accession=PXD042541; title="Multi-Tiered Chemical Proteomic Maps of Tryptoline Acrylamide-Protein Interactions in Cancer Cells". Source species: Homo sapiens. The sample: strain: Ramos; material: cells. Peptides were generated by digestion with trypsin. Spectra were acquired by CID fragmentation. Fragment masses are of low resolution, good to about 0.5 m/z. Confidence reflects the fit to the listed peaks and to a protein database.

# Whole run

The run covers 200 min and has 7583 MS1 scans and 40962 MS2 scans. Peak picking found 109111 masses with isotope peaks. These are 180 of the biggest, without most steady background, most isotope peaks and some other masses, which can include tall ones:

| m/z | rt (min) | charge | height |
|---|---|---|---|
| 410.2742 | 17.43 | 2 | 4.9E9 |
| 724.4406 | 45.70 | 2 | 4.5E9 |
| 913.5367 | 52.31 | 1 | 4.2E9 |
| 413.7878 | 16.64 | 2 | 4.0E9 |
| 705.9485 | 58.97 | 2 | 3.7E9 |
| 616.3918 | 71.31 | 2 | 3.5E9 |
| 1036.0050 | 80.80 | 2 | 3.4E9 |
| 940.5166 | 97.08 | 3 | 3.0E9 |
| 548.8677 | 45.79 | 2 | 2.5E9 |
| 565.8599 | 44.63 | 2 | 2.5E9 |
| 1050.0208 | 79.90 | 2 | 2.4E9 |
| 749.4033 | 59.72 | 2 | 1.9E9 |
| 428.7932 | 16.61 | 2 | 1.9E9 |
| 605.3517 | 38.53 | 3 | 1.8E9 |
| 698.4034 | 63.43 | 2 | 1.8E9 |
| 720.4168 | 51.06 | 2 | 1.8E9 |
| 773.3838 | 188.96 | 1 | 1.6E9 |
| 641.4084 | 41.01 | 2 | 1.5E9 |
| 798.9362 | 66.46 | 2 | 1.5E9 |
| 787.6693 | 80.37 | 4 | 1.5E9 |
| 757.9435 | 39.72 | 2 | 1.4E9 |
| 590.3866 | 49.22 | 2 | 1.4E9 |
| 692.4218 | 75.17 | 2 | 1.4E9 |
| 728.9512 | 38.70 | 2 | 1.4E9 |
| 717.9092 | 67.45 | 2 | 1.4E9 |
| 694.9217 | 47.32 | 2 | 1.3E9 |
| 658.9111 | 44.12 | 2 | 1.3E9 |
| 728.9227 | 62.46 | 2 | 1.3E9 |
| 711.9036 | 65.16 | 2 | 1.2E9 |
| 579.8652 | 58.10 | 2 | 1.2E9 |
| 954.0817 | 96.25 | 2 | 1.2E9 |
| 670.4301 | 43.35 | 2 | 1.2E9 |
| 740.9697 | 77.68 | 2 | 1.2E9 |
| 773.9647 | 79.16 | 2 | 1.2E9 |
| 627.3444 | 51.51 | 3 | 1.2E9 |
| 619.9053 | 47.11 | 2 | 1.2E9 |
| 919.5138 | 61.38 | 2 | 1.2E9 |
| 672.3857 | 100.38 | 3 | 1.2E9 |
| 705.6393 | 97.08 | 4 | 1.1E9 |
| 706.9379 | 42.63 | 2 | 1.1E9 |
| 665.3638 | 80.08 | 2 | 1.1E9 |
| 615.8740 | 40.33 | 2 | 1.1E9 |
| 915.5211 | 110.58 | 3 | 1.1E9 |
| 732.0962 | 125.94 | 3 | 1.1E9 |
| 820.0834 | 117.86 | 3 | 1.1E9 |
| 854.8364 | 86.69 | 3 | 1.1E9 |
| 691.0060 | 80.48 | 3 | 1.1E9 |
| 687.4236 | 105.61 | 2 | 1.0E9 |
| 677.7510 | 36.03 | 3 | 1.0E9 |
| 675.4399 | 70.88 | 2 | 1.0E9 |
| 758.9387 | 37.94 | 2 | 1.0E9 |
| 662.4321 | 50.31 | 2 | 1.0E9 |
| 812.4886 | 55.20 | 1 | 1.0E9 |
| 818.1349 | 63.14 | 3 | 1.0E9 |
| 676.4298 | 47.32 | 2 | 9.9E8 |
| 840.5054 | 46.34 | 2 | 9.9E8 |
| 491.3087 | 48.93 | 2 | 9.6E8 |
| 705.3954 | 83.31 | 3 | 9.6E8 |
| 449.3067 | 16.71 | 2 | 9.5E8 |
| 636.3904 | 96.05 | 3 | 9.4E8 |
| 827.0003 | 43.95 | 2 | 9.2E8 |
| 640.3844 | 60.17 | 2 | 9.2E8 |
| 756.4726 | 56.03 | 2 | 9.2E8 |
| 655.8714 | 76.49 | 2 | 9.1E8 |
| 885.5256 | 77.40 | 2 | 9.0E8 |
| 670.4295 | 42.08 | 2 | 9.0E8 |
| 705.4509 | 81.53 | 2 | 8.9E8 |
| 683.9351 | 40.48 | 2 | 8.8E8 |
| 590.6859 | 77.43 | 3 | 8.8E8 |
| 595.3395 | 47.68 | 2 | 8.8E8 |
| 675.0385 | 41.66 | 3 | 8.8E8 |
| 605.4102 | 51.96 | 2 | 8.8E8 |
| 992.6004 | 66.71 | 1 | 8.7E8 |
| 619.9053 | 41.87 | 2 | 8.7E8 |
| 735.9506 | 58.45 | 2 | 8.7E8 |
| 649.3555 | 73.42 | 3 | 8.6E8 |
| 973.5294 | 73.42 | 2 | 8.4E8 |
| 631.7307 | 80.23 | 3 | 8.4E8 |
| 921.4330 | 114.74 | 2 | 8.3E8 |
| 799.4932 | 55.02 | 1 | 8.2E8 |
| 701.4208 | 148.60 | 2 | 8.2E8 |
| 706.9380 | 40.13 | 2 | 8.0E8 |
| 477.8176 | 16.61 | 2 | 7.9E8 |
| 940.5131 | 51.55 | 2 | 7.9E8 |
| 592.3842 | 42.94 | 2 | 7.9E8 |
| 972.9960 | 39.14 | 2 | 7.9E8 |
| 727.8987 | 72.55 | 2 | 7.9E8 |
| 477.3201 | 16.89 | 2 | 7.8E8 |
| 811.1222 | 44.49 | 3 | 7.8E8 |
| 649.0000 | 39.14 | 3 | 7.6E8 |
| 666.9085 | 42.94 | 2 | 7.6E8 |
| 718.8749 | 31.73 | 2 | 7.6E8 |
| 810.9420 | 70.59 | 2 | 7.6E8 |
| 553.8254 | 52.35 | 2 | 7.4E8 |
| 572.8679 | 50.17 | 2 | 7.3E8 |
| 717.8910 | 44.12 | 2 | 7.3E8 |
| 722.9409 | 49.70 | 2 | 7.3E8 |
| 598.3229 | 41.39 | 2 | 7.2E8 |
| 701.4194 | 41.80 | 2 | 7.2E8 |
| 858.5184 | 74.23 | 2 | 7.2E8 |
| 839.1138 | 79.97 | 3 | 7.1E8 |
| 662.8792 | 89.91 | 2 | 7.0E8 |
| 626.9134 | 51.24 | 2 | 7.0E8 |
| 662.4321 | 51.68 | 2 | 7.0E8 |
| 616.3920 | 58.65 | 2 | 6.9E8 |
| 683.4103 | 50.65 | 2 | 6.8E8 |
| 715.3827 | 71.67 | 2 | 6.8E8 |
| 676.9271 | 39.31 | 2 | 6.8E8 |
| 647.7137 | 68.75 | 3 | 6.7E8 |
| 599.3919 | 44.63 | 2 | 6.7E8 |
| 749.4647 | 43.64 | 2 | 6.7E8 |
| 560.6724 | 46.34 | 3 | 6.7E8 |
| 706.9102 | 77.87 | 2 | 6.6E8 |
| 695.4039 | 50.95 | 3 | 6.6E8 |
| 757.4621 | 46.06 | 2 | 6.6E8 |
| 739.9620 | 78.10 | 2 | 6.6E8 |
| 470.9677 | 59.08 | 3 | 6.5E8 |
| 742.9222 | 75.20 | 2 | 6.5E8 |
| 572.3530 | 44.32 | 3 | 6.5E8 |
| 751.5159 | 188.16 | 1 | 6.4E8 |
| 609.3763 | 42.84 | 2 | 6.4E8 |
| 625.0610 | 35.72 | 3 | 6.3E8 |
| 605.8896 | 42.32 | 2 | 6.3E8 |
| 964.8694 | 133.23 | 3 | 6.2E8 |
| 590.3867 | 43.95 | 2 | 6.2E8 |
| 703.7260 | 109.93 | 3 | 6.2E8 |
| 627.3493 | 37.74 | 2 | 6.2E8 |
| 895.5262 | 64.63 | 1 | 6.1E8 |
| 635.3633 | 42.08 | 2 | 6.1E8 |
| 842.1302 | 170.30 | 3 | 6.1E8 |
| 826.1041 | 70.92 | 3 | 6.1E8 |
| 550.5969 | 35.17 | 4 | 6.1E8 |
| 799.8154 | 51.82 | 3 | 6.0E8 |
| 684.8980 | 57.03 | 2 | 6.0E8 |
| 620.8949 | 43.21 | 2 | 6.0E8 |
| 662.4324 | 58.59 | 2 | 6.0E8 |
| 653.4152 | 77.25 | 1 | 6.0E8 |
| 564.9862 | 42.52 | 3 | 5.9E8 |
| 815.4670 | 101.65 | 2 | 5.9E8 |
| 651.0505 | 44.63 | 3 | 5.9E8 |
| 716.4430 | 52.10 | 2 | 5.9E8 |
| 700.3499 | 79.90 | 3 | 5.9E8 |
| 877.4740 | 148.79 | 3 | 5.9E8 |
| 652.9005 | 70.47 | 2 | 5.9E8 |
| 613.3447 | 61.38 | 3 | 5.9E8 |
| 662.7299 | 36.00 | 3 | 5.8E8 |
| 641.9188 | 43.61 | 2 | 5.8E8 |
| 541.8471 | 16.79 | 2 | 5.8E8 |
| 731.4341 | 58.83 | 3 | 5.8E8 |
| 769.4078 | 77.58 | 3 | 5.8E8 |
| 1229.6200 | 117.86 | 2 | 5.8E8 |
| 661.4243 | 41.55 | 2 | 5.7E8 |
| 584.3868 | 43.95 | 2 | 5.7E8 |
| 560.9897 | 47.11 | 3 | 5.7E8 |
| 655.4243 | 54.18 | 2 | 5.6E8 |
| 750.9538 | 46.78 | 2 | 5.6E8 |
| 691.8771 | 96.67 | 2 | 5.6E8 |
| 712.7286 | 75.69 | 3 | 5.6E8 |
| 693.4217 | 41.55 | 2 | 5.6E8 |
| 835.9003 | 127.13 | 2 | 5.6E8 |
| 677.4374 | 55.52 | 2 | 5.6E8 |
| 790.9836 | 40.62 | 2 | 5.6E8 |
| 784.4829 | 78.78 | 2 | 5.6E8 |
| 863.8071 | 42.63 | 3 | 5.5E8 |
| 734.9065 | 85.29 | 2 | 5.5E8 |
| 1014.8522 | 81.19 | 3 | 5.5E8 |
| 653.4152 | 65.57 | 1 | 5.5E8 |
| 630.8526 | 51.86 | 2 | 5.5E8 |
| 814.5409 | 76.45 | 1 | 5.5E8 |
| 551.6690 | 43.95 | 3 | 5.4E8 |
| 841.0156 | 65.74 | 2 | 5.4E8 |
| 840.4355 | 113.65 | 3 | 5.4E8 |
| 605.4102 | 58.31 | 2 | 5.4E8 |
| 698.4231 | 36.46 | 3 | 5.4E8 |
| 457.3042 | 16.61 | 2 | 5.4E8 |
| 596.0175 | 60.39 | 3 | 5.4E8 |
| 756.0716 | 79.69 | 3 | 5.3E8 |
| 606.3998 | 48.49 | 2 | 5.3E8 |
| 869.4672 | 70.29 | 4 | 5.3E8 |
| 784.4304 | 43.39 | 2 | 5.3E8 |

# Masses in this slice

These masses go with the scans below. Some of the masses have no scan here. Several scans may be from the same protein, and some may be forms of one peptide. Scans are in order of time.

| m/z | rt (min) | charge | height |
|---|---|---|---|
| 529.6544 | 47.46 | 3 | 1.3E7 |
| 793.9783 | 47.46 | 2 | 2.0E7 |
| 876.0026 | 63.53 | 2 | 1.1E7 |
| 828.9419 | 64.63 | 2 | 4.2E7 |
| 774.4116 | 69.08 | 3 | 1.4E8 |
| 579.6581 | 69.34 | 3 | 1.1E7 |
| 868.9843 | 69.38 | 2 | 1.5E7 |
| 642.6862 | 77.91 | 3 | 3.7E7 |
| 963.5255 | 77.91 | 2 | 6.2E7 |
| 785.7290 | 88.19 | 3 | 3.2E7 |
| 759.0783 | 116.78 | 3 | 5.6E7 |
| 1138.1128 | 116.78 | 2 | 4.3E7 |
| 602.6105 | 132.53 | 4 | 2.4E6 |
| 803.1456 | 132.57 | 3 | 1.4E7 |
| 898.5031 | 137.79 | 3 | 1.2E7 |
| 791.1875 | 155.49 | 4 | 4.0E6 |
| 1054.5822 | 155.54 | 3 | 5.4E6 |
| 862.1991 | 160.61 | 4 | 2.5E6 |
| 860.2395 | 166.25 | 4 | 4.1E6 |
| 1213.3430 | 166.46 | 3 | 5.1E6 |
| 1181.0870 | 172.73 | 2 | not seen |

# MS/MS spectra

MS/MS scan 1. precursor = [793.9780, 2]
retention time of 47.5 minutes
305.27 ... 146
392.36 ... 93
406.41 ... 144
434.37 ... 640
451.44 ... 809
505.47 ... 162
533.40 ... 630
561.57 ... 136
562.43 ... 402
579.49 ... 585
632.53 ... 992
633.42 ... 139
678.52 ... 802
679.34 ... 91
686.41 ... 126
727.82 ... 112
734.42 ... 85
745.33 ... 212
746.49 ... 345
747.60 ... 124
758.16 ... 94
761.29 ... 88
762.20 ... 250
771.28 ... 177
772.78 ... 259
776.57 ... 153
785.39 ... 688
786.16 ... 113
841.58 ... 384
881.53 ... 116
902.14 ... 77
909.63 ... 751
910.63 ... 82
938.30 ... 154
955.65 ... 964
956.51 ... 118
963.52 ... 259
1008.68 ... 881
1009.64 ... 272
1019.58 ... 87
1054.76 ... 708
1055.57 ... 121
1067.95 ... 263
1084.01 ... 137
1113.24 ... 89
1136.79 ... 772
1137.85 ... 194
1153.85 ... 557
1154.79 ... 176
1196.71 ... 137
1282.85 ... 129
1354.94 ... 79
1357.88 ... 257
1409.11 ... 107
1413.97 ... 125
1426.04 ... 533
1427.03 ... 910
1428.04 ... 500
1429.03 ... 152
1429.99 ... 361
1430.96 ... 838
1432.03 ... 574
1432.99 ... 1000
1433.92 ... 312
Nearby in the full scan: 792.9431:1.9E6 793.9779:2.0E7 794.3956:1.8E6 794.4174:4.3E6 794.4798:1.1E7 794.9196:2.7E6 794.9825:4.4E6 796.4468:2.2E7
Top candidate: (tmtpro)-EVVNYVQK(tmtpro) 0.99
Source protein: RecQ-mediated genome instability protein 1 (RMI1, Q9H9A7)
Fragment assignments: [(406.41, "a(1)"), (434.37, "b(1)"), (451.44, "y(1)"), (505.47, "a(2)"), (533.40, "b(2)"), (561.57, "y(2)-H2O"), (562.43, "y(2)-NH3"), (579.49, "y(2)"), (632.53, "b(3)"), (633.42, "b(3)+i"), (678.52, "y(3)"), (679.34, "y(3)+i"), (746.49, "b(4)"), (747.60, "b(4)+i"), (785.39, "parent-H2O^2"), (841.58, "y(4)"), (909.63, "b(5)"), (910.63, "b(5)+i"), (955.65, "y(5)"), (956.51, "y(5)+i"), (1008.68, "b(6)"), (1009.64, "b(6)+i"), (1054.76, "y(6)"), (1055.57, "y(6)+i"), (1136.79, "b(7)"), (1137.85, "b(7)+i"), (1153.85, "y(7)"), (1154.79, "y(7)+i")]

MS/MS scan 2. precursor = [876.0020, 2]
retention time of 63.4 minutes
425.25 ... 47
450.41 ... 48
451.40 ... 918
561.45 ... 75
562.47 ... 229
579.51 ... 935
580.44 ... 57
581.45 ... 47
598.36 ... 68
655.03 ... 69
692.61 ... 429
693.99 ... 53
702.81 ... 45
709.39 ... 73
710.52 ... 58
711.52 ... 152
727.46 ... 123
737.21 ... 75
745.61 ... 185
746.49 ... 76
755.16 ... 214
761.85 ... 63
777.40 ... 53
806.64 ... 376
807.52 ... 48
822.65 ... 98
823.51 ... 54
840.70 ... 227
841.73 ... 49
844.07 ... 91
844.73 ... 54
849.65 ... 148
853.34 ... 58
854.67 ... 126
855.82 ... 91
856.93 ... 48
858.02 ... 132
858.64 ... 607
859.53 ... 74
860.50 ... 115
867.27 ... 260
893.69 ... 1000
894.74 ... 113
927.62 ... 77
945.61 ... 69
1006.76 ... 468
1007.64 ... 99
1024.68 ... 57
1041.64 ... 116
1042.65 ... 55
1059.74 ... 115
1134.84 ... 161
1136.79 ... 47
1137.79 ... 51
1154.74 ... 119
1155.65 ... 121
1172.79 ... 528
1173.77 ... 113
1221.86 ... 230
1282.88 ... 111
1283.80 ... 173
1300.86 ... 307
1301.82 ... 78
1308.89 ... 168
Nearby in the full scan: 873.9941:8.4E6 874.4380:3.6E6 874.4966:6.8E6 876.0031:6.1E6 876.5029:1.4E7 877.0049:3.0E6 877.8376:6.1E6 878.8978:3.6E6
Top candidate: IESLSSQLSNLQK(tmtpro) 0.99
Source protein: Lamin-B1 (LMNB1, P20700)
Fragment assignments: [(425.25, "b(4)-H2O"), (451.40, "y(1)"), (561.45, "y(2)-H2O"), (562.47, "y(2)-NH3"), (579.51, "y(2)"), (580.44, "y(2)+i"), (655.03, "y(9)^2"), (692.61, "y(3)"), (711.52, "y(10)^2"), (727.46, "b(7)-H2O"), (745.61, "b(7)"), (746.49, "b(7)+i"), (755.16, "y(11)^2"), (806.64, "y(4)"), (807.52, "y(4)+i"), (858.64, "b(8)"), (859.53, "b(8)+i"), (867.27, "parent-H2O^2"), (893.69, "y(5)"), (894.74, "y(5)+i"), (927.62, "b(9)-H2O"), (945.61, "b(9)"), (1006.76, "y(6)"), (1007.64, "y(6)+i"), (1041.64, "b(10)-H2O"), (1059.74, "b(10)"), (1134.84, "y(7)"), (1154.74, "b(11)-H2O"), (1155.65, "b(11)-NH3"), (1172.79, "b(11)"), (1173.77, "b(11)+i"), (1221.86, "y(8)"), (1282.88, "b(12)-H2O"), (1283.80, "b(12)-NH3"), (1300.86, "b(12)"), (1301.82, "b(12)+i"), (1308.89, "y(9)")]

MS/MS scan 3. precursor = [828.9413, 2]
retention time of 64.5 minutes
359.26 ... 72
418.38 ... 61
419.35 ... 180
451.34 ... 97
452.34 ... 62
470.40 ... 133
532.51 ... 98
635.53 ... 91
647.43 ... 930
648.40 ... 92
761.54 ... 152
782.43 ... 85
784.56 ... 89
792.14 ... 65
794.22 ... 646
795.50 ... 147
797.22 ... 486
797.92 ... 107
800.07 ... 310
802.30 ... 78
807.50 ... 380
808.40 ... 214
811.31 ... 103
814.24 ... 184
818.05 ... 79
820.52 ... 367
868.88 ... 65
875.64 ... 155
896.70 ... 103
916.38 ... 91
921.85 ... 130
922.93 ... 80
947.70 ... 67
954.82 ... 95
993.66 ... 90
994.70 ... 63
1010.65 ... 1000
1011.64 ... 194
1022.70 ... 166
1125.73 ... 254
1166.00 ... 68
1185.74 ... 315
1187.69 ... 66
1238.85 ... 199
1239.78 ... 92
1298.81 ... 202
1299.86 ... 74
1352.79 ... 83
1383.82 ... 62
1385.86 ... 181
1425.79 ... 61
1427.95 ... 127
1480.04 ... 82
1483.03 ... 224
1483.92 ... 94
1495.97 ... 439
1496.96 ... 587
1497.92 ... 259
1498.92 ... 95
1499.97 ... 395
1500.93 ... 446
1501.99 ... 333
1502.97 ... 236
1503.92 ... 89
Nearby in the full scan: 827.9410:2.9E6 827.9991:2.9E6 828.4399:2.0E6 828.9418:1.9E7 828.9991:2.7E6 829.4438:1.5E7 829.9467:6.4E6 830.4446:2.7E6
Top candidate: (tmtpro)-NLDNGGFYISPR 0.99
Source protein: Tyrosine-protein kinase Lck (LCK, P06239)
Fragment assignments: [(359.26, "y(3)"), (419.35, "b(1)"), (532.51, "b(2)"), (635.53, "y(5)"), (647.43, "b(3)"), (648.40, "b(3)+i"), (761.54, "b(4)"), (782.43, "y(6)"), (875.64, "b(6)"), (896.70, "y(8)"), (993.66, "y(9)-NH3"), (1010.65, "y(9)"), (1011.64, "y(9)+i"), (1022.70, "b(7)"), (1125.73, "y(10)"), (1185.74, "b(8)"), (1238.85, "y(11)"), (1239.78, "y(11)+i"), (1298.81, "b(9)"), (1299.86, "b(9)+i"), (1385.86, "b(10)"), (1483.03, "b(11)"), (1483.92, "b(11)+i")]

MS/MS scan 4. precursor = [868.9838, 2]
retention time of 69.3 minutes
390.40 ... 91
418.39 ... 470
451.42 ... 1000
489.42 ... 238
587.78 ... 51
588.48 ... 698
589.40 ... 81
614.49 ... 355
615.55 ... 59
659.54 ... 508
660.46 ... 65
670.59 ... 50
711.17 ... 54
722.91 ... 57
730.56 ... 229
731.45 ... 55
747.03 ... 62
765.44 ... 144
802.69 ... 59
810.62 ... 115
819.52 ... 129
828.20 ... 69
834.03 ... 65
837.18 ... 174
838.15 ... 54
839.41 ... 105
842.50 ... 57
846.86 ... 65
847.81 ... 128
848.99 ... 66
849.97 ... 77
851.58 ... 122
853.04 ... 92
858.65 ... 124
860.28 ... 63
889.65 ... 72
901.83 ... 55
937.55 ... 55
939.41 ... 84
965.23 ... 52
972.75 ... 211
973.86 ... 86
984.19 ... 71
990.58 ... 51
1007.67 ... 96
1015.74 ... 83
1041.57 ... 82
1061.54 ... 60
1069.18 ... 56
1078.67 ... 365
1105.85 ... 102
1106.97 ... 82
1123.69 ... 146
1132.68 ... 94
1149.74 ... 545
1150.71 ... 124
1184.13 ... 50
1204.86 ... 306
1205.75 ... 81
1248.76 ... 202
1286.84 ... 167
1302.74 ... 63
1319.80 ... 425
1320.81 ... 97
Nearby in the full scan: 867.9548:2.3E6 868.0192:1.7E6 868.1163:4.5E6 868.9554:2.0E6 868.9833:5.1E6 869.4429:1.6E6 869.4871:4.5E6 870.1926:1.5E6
Top candidate: (tmtpro)-IAVAAQNC(triox)YK(tmtpro) 0.90
Source protein: Triosephosphate isomerase (TPI1, P60174)
Fragment assignments: [(390.40, "a(1)"), (418.39, "b(1)"), (451.42, "y(1)"), (489.42, "b(2)"), (588.48, "b(3)"), (589.40, "b(3)+i"), (614.49, "y(2)"), (615.55, "y(2)+i"), (659.54, "b(4)"), (730.56, "b(5)"), (731.45, "b(5)+i"), (765.44, "y(3)"), (858.65, "b(6)"), (860.28, "parent-H2O^2"), (972.75, "b(7)"), (973.86, "b(7)+i"), (990.58, "y(5)-NH3"), (1007.67, "y(5)"), (1061.54, "y(6)-NH3"), (1078.67, "y(6)"), (1123.69, "b(8)"), (1132.68, "y(7)-NH3"), (1149.74, "y(7)"), (1150.71, "y(7)+i"), (1248.76, "y(8)"), (1286.84, "b(9)"), (1302.74, "y(9)-NH3"), (1319.80, "y(9)"), (1320.81, "y(9)+i")]

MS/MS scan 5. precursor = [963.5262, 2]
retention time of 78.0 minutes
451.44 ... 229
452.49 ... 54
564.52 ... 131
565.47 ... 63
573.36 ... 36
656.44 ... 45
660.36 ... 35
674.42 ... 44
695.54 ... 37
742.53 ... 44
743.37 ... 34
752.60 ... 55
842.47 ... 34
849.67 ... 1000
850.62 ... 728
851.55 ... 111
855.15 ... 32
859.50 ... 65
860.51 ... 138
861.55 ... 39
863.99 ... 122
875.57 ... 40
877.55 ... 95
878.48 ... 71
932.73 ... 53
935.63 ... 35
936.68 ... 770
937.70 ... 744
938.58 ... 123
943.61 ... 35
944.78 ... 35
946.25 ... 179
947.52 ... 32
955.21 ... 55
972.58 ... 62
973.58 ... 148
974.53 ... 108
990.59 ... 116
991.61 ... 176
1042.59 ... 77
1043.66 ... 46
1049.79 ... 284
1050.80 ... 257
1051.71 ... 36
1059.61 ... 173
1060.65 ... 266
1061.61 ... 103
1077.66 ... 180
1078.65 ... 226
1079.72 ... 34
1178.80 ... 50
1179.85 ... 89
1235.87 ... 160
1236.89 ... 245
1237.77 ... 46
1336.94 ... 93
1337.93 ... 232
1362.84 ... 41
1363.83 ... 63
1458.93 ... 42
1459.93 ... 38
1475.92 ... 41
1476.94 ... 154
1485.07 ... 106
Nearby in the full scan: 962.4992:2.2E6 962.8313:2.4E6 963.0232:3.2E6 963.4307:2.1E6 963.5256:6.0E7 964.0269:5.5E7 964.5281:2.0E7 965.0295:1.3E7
Top candidate: VTNGAFTGEISPGMIK(tmtpro) 0.99
Source protein: Triosephosphate isomerase (TPI1, P60174)
Fragment assignments: [(451.44, "y(1)"), (452.49, "y(1)+i"), (564.52, "y(2)"), (565.47, "y(2)+i"), (573.36, "b(6)-NH3"), (674.42, "b(7)-NH3"), (695.54, "y(3)"), (742.53, "y(11)^2"), (752.60, "y(4)"), (849.67, "y(5)"), (859.50, "b(9)-H2O"), (860.51, "b(9)-NH3"), (861.55, "b(9)-NH3+i"), (877.55, "b(9)"), (936.68, "y(6)"), (972.58, "b(10)-H2O"), (973.58, "b(10)-NH3"), (974.53, "b(10)-NH3+i"), (990.59, "b(10)"), (1049.79, "y(7)"), (1059.61, "b(11)-H2O"), (1060.65, "b(11)-NH3"), (1061.61, "b(11)-NH3+i"), (1077.66, "b(11)"), (1178.80, "y(8)"), (1235.87, "y(9)"), (1336.94, "y(10)"), (1362.84, "b(14)"), (1458.93, "b(15)-NH3"), (1459.93, "b(15)-NH3+i"), (1475.92, "b(15)")]

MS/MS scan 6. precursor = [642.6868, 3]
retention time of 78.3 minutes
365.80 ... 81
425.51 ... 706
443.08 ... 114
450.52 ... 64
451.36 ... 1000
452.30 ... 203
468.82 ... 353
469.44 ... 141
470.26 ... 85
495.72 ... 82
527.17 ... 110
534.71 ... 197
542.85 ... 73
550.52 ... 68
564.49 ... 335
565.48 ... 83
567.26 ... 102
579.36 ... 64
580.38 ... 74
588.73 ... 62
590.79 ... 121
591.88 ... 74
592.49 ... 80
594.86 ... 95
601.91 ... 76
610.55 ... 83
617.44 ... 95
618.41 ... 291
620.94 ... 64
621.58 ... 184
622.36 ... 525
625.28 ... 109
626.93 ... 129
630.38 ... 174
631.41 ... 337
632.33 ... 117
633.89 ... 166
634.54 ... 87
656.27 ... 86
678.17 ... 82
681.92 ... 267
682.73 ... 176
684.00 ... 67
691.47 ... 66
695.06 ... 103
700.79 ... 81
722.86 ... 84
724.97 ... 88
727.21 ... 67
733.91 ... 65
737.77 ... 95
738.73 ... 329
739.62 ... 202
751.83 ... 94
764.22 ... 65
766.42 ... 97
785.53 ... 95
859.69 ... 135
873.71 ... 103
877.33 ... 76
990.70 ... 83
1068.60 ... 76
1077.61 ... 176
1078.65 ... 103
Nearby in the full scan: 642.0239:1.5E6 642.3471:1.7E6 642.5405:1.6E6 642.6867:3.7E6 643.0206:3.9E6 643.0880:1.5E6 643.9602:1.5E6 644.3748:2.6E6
The same neutral mass as scan 5, in a different charge state and at about the same time. Shared peaks include that scan's b(9), b(10), b(11), y(1) and y(2).
Top candidate: VTNGAFTGEISPGMIK(tmtpro) 0.99
Source protein: Triosephosphate isomerase (TPI1, P60174)
Fragment assignments: [(365.80, "b(8)-H2O^2"), (425.51, "y(5)^2"), (451.36, "y(1)"), (452.30, "y(1)+i"), (468.82, "y(6)^2"), (495.72, "b(10)^2"), (564.49, "y(2)"), (565.48, "y(2)+i"), (618.41, "y(9)^2"), (681.92, "b(14)^2"), (691.47, "b(7)"), (738.73, "b(15)^2"), (877.33, "b(9)"), (990.70, "b(10)"), (1077.61, "b(11)"), (1078.65, "b(11)+i")]

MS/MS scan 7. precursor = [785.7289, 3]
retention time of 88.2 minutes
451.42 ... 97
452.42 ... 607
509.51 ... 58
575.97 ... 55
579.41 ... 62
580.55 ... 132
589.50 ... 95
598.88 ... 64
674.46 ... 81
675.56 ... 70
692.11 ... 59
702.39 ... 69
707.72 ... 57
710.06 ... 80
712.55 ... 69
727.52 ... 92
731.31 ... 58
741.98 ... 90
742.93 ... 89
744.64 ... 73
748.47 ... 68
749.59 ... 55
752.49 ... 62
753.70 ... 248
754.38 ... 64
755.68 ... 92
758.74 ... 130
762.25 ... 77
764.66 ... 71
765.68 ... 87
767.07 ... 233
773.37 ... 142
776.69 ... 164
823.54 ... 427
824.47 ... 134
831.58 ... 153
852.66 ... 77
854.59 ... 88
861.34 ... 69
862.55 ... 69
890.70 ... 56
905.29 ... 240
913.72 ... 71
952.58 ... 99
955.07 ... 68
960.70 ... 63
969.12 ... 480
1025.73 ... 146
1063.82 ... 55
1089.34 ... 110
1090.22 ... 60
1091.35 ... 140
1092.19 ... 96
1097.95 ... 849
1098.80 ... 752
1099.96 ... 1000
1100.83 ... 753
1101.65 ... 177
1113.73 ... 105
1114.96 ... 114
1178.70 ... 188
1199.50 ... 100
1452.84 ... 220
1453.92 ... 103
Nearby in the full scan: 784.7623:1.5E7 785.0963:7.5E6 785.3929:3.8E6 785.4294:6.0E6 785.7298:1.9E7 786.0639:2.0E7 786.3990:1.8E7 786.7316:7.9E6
Top candidate: (tmtpro)-MVRPDNC(cam)PEELYQLMR 0.99
Source protein: Tyrosine-protein kinase Lck (LCK, P06239)
Fragment assignments: [(452.42, "b(5)^2"), (509.51, "b(6)^2"), (589.50, "b(7)^2"), (674.46, "b(3)-NH3"), (702.39, "b(9)^2"), (767.07, "b(10)^2"), (823.54, "y(6)"), (824.47, "y(6)+i"), (905.29, "b(12)^2"), (952.58, "y(7)"), (969.12, "b(13)^2"), (1025.73, "b(14)^2"), (1091.35, "b(15)^2"), (1178.70, "y(9)"), (1452.84, "y(11)"), (1453.92, "y(11)+i")]

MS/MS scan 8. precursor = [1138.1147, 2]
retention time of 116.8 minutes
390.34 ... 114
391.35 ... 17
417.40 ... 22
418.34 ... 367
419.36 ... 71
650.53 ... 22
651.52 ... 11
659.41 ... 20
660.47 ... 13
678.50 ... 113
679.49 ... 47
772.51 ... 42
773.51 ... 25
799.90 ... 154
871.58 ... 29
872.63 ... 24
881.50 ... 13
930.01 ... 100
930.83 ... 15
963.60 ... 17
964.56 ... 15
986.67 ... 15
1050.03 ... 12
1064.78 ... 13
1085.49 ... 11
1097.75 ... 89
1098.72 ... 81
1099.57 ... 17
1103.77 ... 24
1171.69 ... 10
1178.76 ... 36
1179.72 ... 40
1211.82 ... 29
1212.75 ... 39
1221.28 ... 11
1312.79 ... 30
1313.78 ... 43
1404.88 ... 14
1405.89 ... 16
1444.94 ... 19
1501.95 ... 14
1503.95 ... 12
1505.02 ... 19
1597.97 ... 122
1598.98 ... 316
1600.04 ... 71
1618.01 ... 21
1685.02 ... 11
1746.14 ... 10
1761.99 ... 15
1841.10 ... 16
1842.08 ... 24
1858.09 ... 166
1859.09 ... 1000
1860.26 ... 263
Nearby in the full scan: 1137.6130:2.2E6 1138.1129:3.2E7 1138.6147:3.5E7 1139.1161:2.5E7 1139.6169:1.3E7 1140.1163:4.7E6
Top candidate: (tmtpro)-IPYPGMTNPEVIQNLER 0.99
Source protein: Tyrosine-protein kinase Lck (LCK, P06239)
Fragment assignments: [(390.34, "a(1)"), (417.40, "y(3)"), (418.34, "b(1)"), (419.36, "b(1)+i"), (650.53, "a(3)"), (659.41, "y(5)"), (678.50, "b(3)"), (679.49, "b(3)+i"), (772.51, "y(6)"), (773.51, "y(6)+i"), (799.90, "y(14)^2"), (871.58, "y(7)"), (963.60, "b(6)"), (1097.75, "y(9)"), (1178.76, "b(8)"), (1211.82, "y(10)"), (1312.79, "y(11)"), (1404.88, "b(10)"), (1503.95, "b(11)"), (1597.97, "y(14)"), (1598.98, "b(12)-H2O"), (1842.08, "b(14)-NH3"), (1858.09, "y(16)"), (1859.09, "b(14)"), (1860.26, "b(14)+i")]

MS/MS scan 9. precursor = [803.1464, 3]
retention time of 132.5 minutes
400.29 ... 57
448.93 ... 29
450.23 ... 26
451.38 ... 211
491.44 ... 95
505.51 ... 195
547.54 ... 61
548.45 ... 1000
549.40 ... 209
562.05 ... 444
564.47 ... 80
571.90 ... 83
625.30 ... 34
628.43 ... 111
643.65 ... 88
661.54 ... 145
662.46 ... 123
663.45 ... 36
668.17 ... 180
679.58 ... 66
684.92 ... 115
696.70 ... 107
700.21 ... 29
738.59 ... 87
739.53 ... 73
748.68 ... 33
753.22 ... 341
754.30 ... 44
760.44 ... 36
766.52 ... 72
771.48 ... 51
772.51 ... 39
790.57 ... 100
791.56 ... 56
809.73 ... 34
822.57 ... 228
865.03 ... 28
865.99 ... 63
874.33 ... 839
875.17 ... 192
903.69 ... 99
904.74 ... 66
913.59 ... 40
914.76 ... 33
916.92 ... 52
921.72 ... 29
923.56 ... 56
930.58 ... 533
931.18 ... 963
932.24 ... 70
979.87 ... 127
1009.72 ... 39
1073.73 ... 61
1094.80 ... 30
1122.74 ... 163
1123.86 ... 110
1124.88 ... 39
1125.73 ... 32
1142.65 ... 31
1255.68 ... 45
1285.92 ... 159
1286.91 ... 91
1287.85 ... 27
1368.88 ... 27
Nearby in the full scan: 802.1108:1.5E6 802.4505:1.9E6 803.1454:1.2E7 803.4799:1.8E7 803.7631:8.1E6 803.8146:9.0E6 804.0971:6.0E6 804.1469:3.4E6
Top candidate: (tmtpro)-DLEHPLLPDGILEIPK(tmtpro) 0.99
Source protein: RecQ-mediated genome instability protein 1 (RMI1, Q9H9A7)
Fragment assignments: [(400.29, "b(4)^2"), (448.93, "b(5)^2"), (451.38, "y(1)"), (505.51, "b(6)^2"), (548.45, "y(2)"), (549.40, "y(2)+i"), (562.05, "b(7)^2"), (643.65, "y(9)^2"), (661.54, "y(3)"), (668.17, "b(9)^2"), (696.70, "b(10)^2"), (700.21, "y(10)^2"), (753.22, "b(11)^2"), (771.48, "a(4)"), (790.57, "y(4)"), (791.56, "y(4)+i"), (809.73, "b(12)^2"), (874.33, "b(13)^2"), (903.69, "y(5)"), (904.74, "y(5)+i"), (921.72, "b(14)-H2O^2"), (930.58, "b(14)^2"), (1009.72, "b(6)"), (1073.73, "y(7)"), (1122.74, "b(7)"), (1123.86, "b(7)+i"), (1285.92, "y(9)"), (1286.91, "y(9)+i")]

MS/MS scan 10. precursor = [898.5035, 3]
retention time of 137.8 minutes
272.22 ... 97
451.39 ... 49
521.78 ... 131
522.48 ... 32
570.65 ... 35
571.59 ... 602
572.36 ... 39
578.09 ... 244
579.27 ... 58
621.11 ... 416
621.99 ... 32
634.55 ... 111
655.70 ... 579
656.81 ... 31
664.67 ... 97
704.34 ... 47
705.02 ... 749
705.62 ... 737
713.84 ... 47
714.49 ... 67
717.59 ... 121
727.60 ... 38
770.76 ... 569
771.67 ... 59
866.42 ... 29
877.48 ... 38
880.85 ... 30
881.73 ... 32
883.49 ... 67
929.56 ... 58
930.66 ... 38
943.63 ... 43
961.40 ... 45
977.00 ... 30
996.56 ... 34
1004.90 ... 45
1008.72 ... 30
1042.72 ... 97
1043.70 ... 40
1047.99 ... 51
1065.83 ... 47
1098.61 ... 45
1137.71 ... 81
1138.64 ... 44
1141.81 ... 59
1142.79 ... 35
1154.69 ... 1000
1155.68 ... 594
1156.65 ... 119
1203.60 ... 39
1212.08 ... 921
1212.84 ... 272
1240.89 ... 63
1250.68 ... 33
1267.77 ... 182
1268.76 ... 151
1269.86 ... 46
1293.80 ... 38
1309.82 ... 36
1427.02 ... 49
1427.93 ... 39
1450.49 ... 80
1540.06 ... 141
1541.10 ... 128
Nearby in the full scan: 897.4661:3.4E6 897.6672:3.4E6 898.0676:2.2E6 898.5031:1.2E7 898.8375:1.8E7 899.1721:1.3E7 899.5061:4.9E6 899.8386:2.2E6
Top candidate: (tmtpro)-LIGEPDLVVSVIPNNSNENIPR 0.90
Source protein: RecQ-mediated genome instability protein 1 (RMI1, Q9H9A7)
Fragment assignments: [(272.22, "y(2)"), (571.59, "b(8)^2"), (578.09, "y(10)^2"), (621.11, "b(9)^2"), (634.55, "y(11)^2"), (664.67, "b(10)^2"), (705.02, "b(11)-H2O^2"), (717.59, "b(4)"), (727.60, "y(13)^2"), (770.76, "b(12)^2"), (929.56, "b(6)"), (930.66, "b(6)+i"), (943.63, "y(8)"), (1042.72, "b(7)"), (1043.70, "b(7)+i"), (1137.71, "y(10)-NH3"), (1141.81, "b(8)"), (1142.79, "b(8)+i"), (1154.69, "y(10)"), (1155.68, "y(10)+i"), (1212.08, "b(20)^2"), (1240.89, "b(9)"), (1250.68, "y(11)-NH3"), (1267.77, "y(11)"), (1268.76, "y(11)+i"), (1309.82, "b(10)-H2O"), (1427.02, "b(11)"), (1427.93, "b(11)+i"), (1540.06, "b(12)"), (1541.10, "b(12)+i")]

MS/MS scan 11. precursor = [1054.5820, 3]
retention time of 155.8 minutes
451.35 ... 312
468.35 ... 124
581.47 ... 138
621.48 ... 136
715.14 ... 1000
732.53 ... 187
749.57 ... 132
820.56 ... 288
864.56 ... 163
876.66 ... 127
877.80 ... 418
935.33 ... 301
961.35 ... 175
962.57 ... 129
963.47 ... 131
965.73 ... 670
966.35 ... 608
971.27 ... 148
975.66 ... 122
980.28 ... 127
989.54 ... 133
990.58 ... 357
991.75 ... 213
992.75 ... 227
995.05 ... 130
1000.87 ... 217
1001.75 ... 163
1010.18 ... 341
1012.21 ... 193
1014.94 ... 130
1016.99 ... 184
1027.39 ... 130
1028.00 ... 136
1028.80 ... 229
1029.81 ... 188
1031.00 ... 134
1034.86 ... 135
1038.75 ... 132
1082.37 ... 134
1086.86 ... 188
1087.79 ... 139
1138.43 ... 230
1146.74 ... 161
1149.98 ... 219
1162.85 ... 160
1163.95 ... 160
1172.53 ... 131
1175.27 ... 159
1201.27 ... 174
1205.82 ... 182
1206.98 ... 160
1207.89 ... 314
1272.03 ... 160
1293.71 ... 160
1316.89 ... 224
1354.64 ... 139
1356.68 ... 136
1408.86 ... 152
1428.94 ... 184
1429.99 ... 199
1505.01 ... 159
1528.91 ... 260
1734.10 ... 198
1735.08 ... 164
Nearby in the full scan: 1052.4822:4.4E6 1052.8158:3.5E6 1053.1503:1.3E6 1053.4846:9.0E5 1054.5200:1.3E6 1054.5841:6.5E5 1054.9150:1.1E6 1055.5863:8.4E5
Top candidate: (tmtpro)-RFPDGIPLLDPIDDMGIQDQGLK(tmtpro) 0.99
Source protein: Exosome RNA helicase MTR4 (MTREX, P42285)
Fragment assignments: [(451.35, "y(1)"), (621.48, "y(3)"), (715.14, "b(10)^2"), (732.53, "y(4)-NH3"), (749.57, "y(4)"), (820.56, "b(4)"), (864.56, "y(5)"), (877.80, "b(13)^2 or b(5)"), (935.33, "b(14)^2"), (975.66, "y(6)-NH3"), (990.58, "b(6)"), (991.75, "b(6)+i"), (992.75, "y(6)"), (1000.87, "b(15)^2"), (1086.86, "y(17)^2"), (1149.98, "b(18)^2"), (1162.85, "y(8)"), (1293.71, "y(9)"), (1356.68, "b(22)^2"), (1408.86, "y(10)"), (1428.94, "b(10)"), (1429.99, "b(10)+i"), (1734.10, "y(13)"), (1735.08, "y(13)+i")]

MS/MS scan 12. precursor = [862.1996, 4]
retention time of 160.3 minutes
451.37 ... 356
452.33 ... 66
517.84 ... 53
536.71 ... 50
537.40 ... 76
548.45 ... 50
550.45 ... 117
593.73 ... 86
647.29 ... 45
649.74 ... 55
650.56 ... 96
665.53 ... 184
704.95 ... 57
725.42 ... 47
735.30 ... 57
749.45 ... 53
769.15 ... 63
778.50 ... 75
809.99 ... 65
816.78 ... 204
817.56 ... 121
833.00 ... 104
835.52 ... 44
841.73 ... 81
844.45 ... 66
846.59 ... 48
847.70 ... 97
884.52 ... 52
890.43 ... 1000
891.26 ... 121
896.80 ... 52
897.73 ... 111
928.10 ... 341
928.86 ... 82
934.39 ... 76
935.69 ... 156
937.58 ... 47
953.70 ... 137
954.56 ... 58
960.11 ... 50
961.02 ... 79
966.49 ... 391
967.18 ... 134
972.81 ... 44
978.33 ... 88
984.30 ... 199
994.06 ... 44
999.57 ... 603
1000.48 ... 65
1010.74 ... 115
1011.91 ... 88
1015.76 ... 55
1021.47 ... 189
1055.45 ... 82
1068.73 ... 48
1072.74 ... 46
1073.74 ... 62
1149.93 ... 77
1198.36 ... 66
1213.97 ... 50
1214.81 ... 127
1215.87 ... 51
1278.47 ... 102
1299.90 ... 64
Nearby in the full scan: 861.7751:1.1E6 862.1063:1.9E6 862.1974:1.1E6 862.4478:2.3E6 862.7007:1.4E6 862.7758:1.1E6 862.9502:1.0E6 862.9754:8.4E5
Top candidate: (tmtpro)-EMAEIRDQMQQQLNDYEQLLDVK(tmtpro) 0.99
Source protein: Lamin-B1 (LMNB1, P20700)
Fragment assignments: [(451.37, "y(1)"), (452.33, "y(1)+i"), (517.84, "b(6)^2"), (537.40, "a(2)"), (550.45, "y(2)"), (665.53, "y(3)"), (778.50, "y(4)"), (833.00, "b(11)^2"), (953.70, "b(13)^2"), (1010.74, "b(14)^2 or y(14)-H2O^2"), (1278.47, "b(18)^2")]

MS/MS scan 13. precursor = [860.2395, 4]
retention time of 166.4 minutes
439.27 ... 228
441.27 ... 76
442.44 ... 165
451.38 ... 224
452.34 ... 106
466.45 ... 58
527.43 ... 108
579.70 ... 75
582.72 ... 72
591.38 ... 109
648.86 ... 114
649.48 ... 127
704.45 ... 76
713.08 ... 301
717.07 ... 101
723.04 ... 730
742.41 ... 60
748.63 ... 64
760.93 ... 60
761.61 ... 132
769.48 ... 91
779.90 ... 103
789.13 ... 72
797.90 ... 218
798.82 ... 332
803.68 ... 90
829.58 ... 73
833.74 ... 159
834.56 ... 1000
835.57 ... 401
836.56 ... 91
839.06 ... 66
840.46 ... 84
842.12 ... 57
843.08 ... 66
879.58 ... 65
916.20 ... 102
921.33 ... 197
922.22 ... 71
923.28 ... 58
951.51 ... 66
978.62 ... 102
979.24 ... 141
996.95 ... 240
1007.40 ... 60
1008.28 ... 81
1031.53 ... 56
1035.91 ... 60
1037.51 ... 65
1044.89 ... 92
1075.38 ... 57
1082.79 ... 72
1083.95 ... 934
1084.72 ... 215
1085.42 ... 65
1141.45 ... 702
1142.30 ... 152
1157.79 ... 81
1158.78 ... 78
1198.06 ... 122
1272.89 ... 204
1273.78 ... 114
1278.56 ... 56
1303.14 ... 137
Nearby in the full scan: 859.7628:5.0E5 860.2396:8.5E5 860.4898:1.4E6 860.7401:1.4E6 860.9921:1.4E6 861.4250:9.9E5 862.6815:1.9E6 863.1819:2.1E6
Top candidate: (tmtpro)-FPDGIPLLDPIDDMGIQDQGLK(tmtpro)K(tmtpro) 0.99
Source protein: Exosome RNA helicase MTR4 (MTREX, P42285)
Fragment assignments: [(442.44, "y(2)^2"), (451.38, "y(1)"), (527.43, "y(4)^2"), (713.08, "y(7)^2"), (723.04, "y(14)^3"), (834.56, "b(5)"), (835.57, "b(5)+i"), (921.33, "y(11)^2"), (978.62, "y(12)^2"), (996.95, "y(3)"), (1044.89, "b(7)"), (1083.95, "y(14)^2"), (1141.45, "y(15)^2"), (1157.79, "b(8)"), (1198.06, "y(16)^2"), (1272.89, "b(9)"), (1273.78, "b(9)+i"), (1278.56, "b(21)^2"), (1303.14, "y(18)^2")]

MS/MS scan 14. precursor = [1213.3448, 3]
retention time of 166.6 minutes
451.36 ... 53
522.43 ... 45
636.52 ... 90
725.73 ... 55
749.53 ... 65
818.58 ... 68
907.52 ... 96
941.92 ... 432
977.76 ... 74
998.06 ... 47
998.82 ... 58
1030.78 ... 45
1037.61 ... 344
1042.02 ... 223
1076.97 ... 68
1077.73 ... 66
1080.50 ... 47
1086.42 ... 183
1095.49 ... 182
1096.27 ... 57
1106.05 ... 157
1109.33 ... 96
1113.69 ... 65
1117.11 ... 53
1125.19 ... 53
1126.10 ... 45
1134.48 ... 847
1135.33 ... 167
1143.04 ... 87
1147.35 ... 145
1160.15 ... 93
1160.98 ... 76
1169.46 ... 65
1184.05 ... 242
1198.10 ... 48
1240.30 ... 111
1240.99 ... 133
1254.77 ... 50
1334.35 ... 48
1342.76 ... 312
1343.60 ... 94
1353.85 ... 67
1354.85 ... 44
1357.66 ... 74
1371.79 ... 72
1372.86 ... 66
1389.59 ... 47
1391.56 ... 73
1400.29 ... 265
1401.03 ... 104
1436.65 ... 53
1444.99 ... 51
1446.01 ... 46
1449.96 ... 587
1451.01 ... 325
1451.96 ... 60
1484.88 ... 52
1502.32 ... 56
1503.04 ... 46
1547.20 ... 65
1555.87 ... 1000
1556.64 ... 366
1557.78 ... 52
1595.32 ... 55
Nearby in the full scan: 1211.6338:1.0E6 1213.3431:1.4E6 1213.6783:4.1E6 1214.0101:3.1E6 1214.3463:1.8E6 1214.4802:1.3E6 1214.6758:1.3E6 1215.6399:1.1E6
Top candidate: ELASQPDVDGFLVGGASLK(tmtpro)PEFVDIINAK(tmtpro) 0.99
Source protein: Triosephosphate isomerase (TPI1, P60174)
Fragment assignments: [(451.36, "y(1)"), (522.43, "y(2)"), (636.52, "y(3)"), (725.73, "y(10)^2"), (749.53, "y(4)"), (941.92, "y(11)^2"), (977.76, "y(6)"), (1037.61, "y(24)^3"), (1042.02, "y(13)^2"), (1086.42, "b(19)-H2O^2"), (1095.49, "b(19)^2"), (1106.05, "y(15)^2"), (1109.33, "y(26)^3"), (1134.48, "y(16)^2"), (1184.05, "y(17)^2"), (1240.30, "y(18)^2"), (1254.77, "b(12)-H2O"), (1342.76, "y(20)^2"), (1353.85, "b(13)-H2O"), (1354.85, "b(13)-H2O+i"), (1371.79, "b(13)"), (1372.86, "b(13)+i"), (1400.29, "y(21)^2"), (1449.96, "y(10)"), (1451.01, "y(10)+i"), (1555.87, "y(24)^2")]

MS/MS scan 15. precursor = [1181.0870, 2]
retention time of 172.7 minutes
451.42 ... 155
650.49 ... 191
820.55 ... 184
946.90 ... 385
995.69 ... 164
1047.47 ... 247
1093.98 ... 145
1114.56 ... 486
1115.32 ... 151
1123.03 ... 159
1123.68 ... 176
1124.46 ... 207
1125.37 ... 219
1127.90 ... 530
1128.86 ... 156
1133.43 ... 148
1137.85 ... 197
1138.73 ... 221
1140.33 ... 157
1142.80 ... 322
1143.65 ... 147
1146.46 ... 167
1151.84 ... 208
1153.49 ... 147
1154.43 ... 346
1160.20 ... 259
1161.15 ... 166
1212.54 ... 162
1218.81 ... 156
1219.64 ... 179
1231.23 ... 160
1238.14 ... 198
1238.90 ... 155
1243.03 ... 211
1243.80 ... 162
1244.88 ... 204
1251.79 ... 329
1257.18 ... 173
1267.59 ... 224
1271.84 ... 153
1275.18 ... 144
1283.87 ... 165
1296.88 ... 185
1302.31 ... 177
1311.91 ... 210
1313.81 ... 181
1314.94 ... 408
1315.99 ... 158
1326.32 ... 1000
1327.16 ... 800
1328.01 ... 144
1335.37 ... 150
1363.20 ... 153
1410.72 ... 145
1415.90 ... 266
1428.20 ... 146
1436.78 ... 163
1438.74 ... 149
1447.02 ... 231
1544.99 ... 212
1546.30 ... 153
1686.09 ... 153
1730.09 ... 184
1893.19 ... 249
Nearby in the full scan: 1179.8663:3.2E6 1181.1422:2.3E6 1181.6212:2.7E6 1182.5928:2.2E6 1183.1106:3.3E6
Top candidate: (tmtpro)-SVLEDFFTATEGQYQPQP 0.90
Source protein: Tyrosine-protein kinase Lck (LCK, P06239)
Fragment assignments: [(451.42, "y(4)-H2O"), (820.55, "a(5)"), (946.90, "y(8)"), (995.69, "b(6)"), (1047.47, "y(9)"), (1142.80, "b(7)"), (1143.65, "b(7)+i"), (1219.64, "y(11)"), (1296.88, "b(9)-H2O"), (1314.94, "b(9)"), (1315.99, "b(9)+i"), (1415.90, "b(10)"), (1544.99, "b(11)"), (1730.09, "b(13)"), (1893.19, "b(14)")]

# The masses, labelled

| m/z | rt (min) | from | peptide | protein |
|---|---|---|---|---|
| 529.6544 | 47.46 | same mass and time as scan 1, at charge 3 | (tmtpro)-EVVNYVQK(tmtpro) | RMI1 |
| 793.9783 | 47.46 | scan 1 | (tmtpro)-EVVNYVQK(tmtpro) | RMI1 |
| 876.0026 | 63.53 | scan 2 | IESLSSQLSNLQK(tmtpro) | LMNB1 |
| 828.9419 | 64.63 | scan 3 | (tmtpro)-NLDNGGFYISPR | LCK |
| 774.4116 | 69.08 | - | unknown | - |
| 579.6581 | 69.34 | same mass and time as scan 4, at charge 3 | (tmtpro)-IAVAAQNC(triox)YK(tmtpro) | TPI1 |
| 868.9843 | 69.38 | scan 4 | (tmtpro)-IAVAAQNC(triox)YK(tmtpro) | TPI1 |
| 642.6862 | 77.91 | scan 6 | VTNGAFTGEISPGMIK(tmtpro) | TPI1 |
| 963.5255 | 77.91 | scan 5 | VTNGAFTGEISPGMIK(tmtpro) | TPI1 |
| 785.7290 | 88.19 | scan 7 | (tmtpro)-MVRPDNC(cam)PEELYQLMR | LCK |
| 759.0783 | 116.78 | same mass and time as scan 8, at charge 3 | (tmtpro)-IPYPGMTNPEVIQNLER | LCK |
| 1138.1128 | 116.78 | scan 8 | (tmtpro)-IPYPGMTNPEVIQNLER | LCK |
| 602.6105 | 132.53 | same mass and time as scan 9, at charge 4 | (tmtpro)-DLEHPLLPDGILEIPK(tmtpro) | RMI1 |
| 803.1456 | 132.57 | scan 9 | (tmtpro)-DLEHPLLPDGILEIPK(tmtpro) | RMI1 |
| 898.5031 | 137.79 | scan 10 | (tmtpro)-LIGEPDLVVSVIPNNSNENIPR | RMI1 |
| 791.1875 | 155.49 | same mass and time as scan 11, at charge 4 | (tmtpro)-RFPDGIPLLDPIDDMGIQDQGLK(tmtpro) | MTREX |
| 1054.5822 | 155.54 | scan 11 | (tmtpro)-RFPDGIPLLDPIDDMGIQDQGLK(tmtpro) | MTREX |
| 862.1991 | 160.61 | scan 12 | (tmtpro)-EMAEIRDQMQQQLNDYEQLLDVK(tmtpro) | LMNB1 |
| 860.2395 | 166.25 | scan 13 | (tmtpro)-FPDGIPLLDPIDDMGIQDQGLK(tmtpro)K(tmtpro) | MTREX |
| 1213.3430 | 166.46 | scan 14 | ELASQPDVDGFLVGGASLK(tmtpro)PEFVDIINAK(tmtpro) | TPI1 |
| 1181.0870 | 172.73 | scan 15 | (tmtpro)-SVLEDFFTATEGQYQPQP | LCK |

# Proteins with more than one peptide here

- Scans 1, 9 and 10: 3 peptides of RecQ-mediated genome instability protein 1 (RMI1, Q9H9A7). These scans cover residues 63-78, 210-231 and 446-453 of its 625 residues.
- Scans 2 and 12: 2 peptides of Lamin-B1 (LMNB1, P20700). These scans cover residues 300-312 and 345-367 of its 586 residues.
- Scans 3, 7, 8 and 15: 4 peptides of Tyrosine-protein kinase Lck (LCK, P06239). These scans cover residues 185-196, 439-455, 459-474 and 492-509 of its 509 residues.
- Scans 4, 5, 6 and 14: 3 peptides of Triosephosphate isomerase (TPI1, P60174). These scans cover residues 60-85 and 220-248 of its 249 residues.
- Scans 11 and 13: 2 peptides of Exosome RNA helicase MTR4 (MTREX, P42285). These scans cover residues 769-792 of its 1042 residues.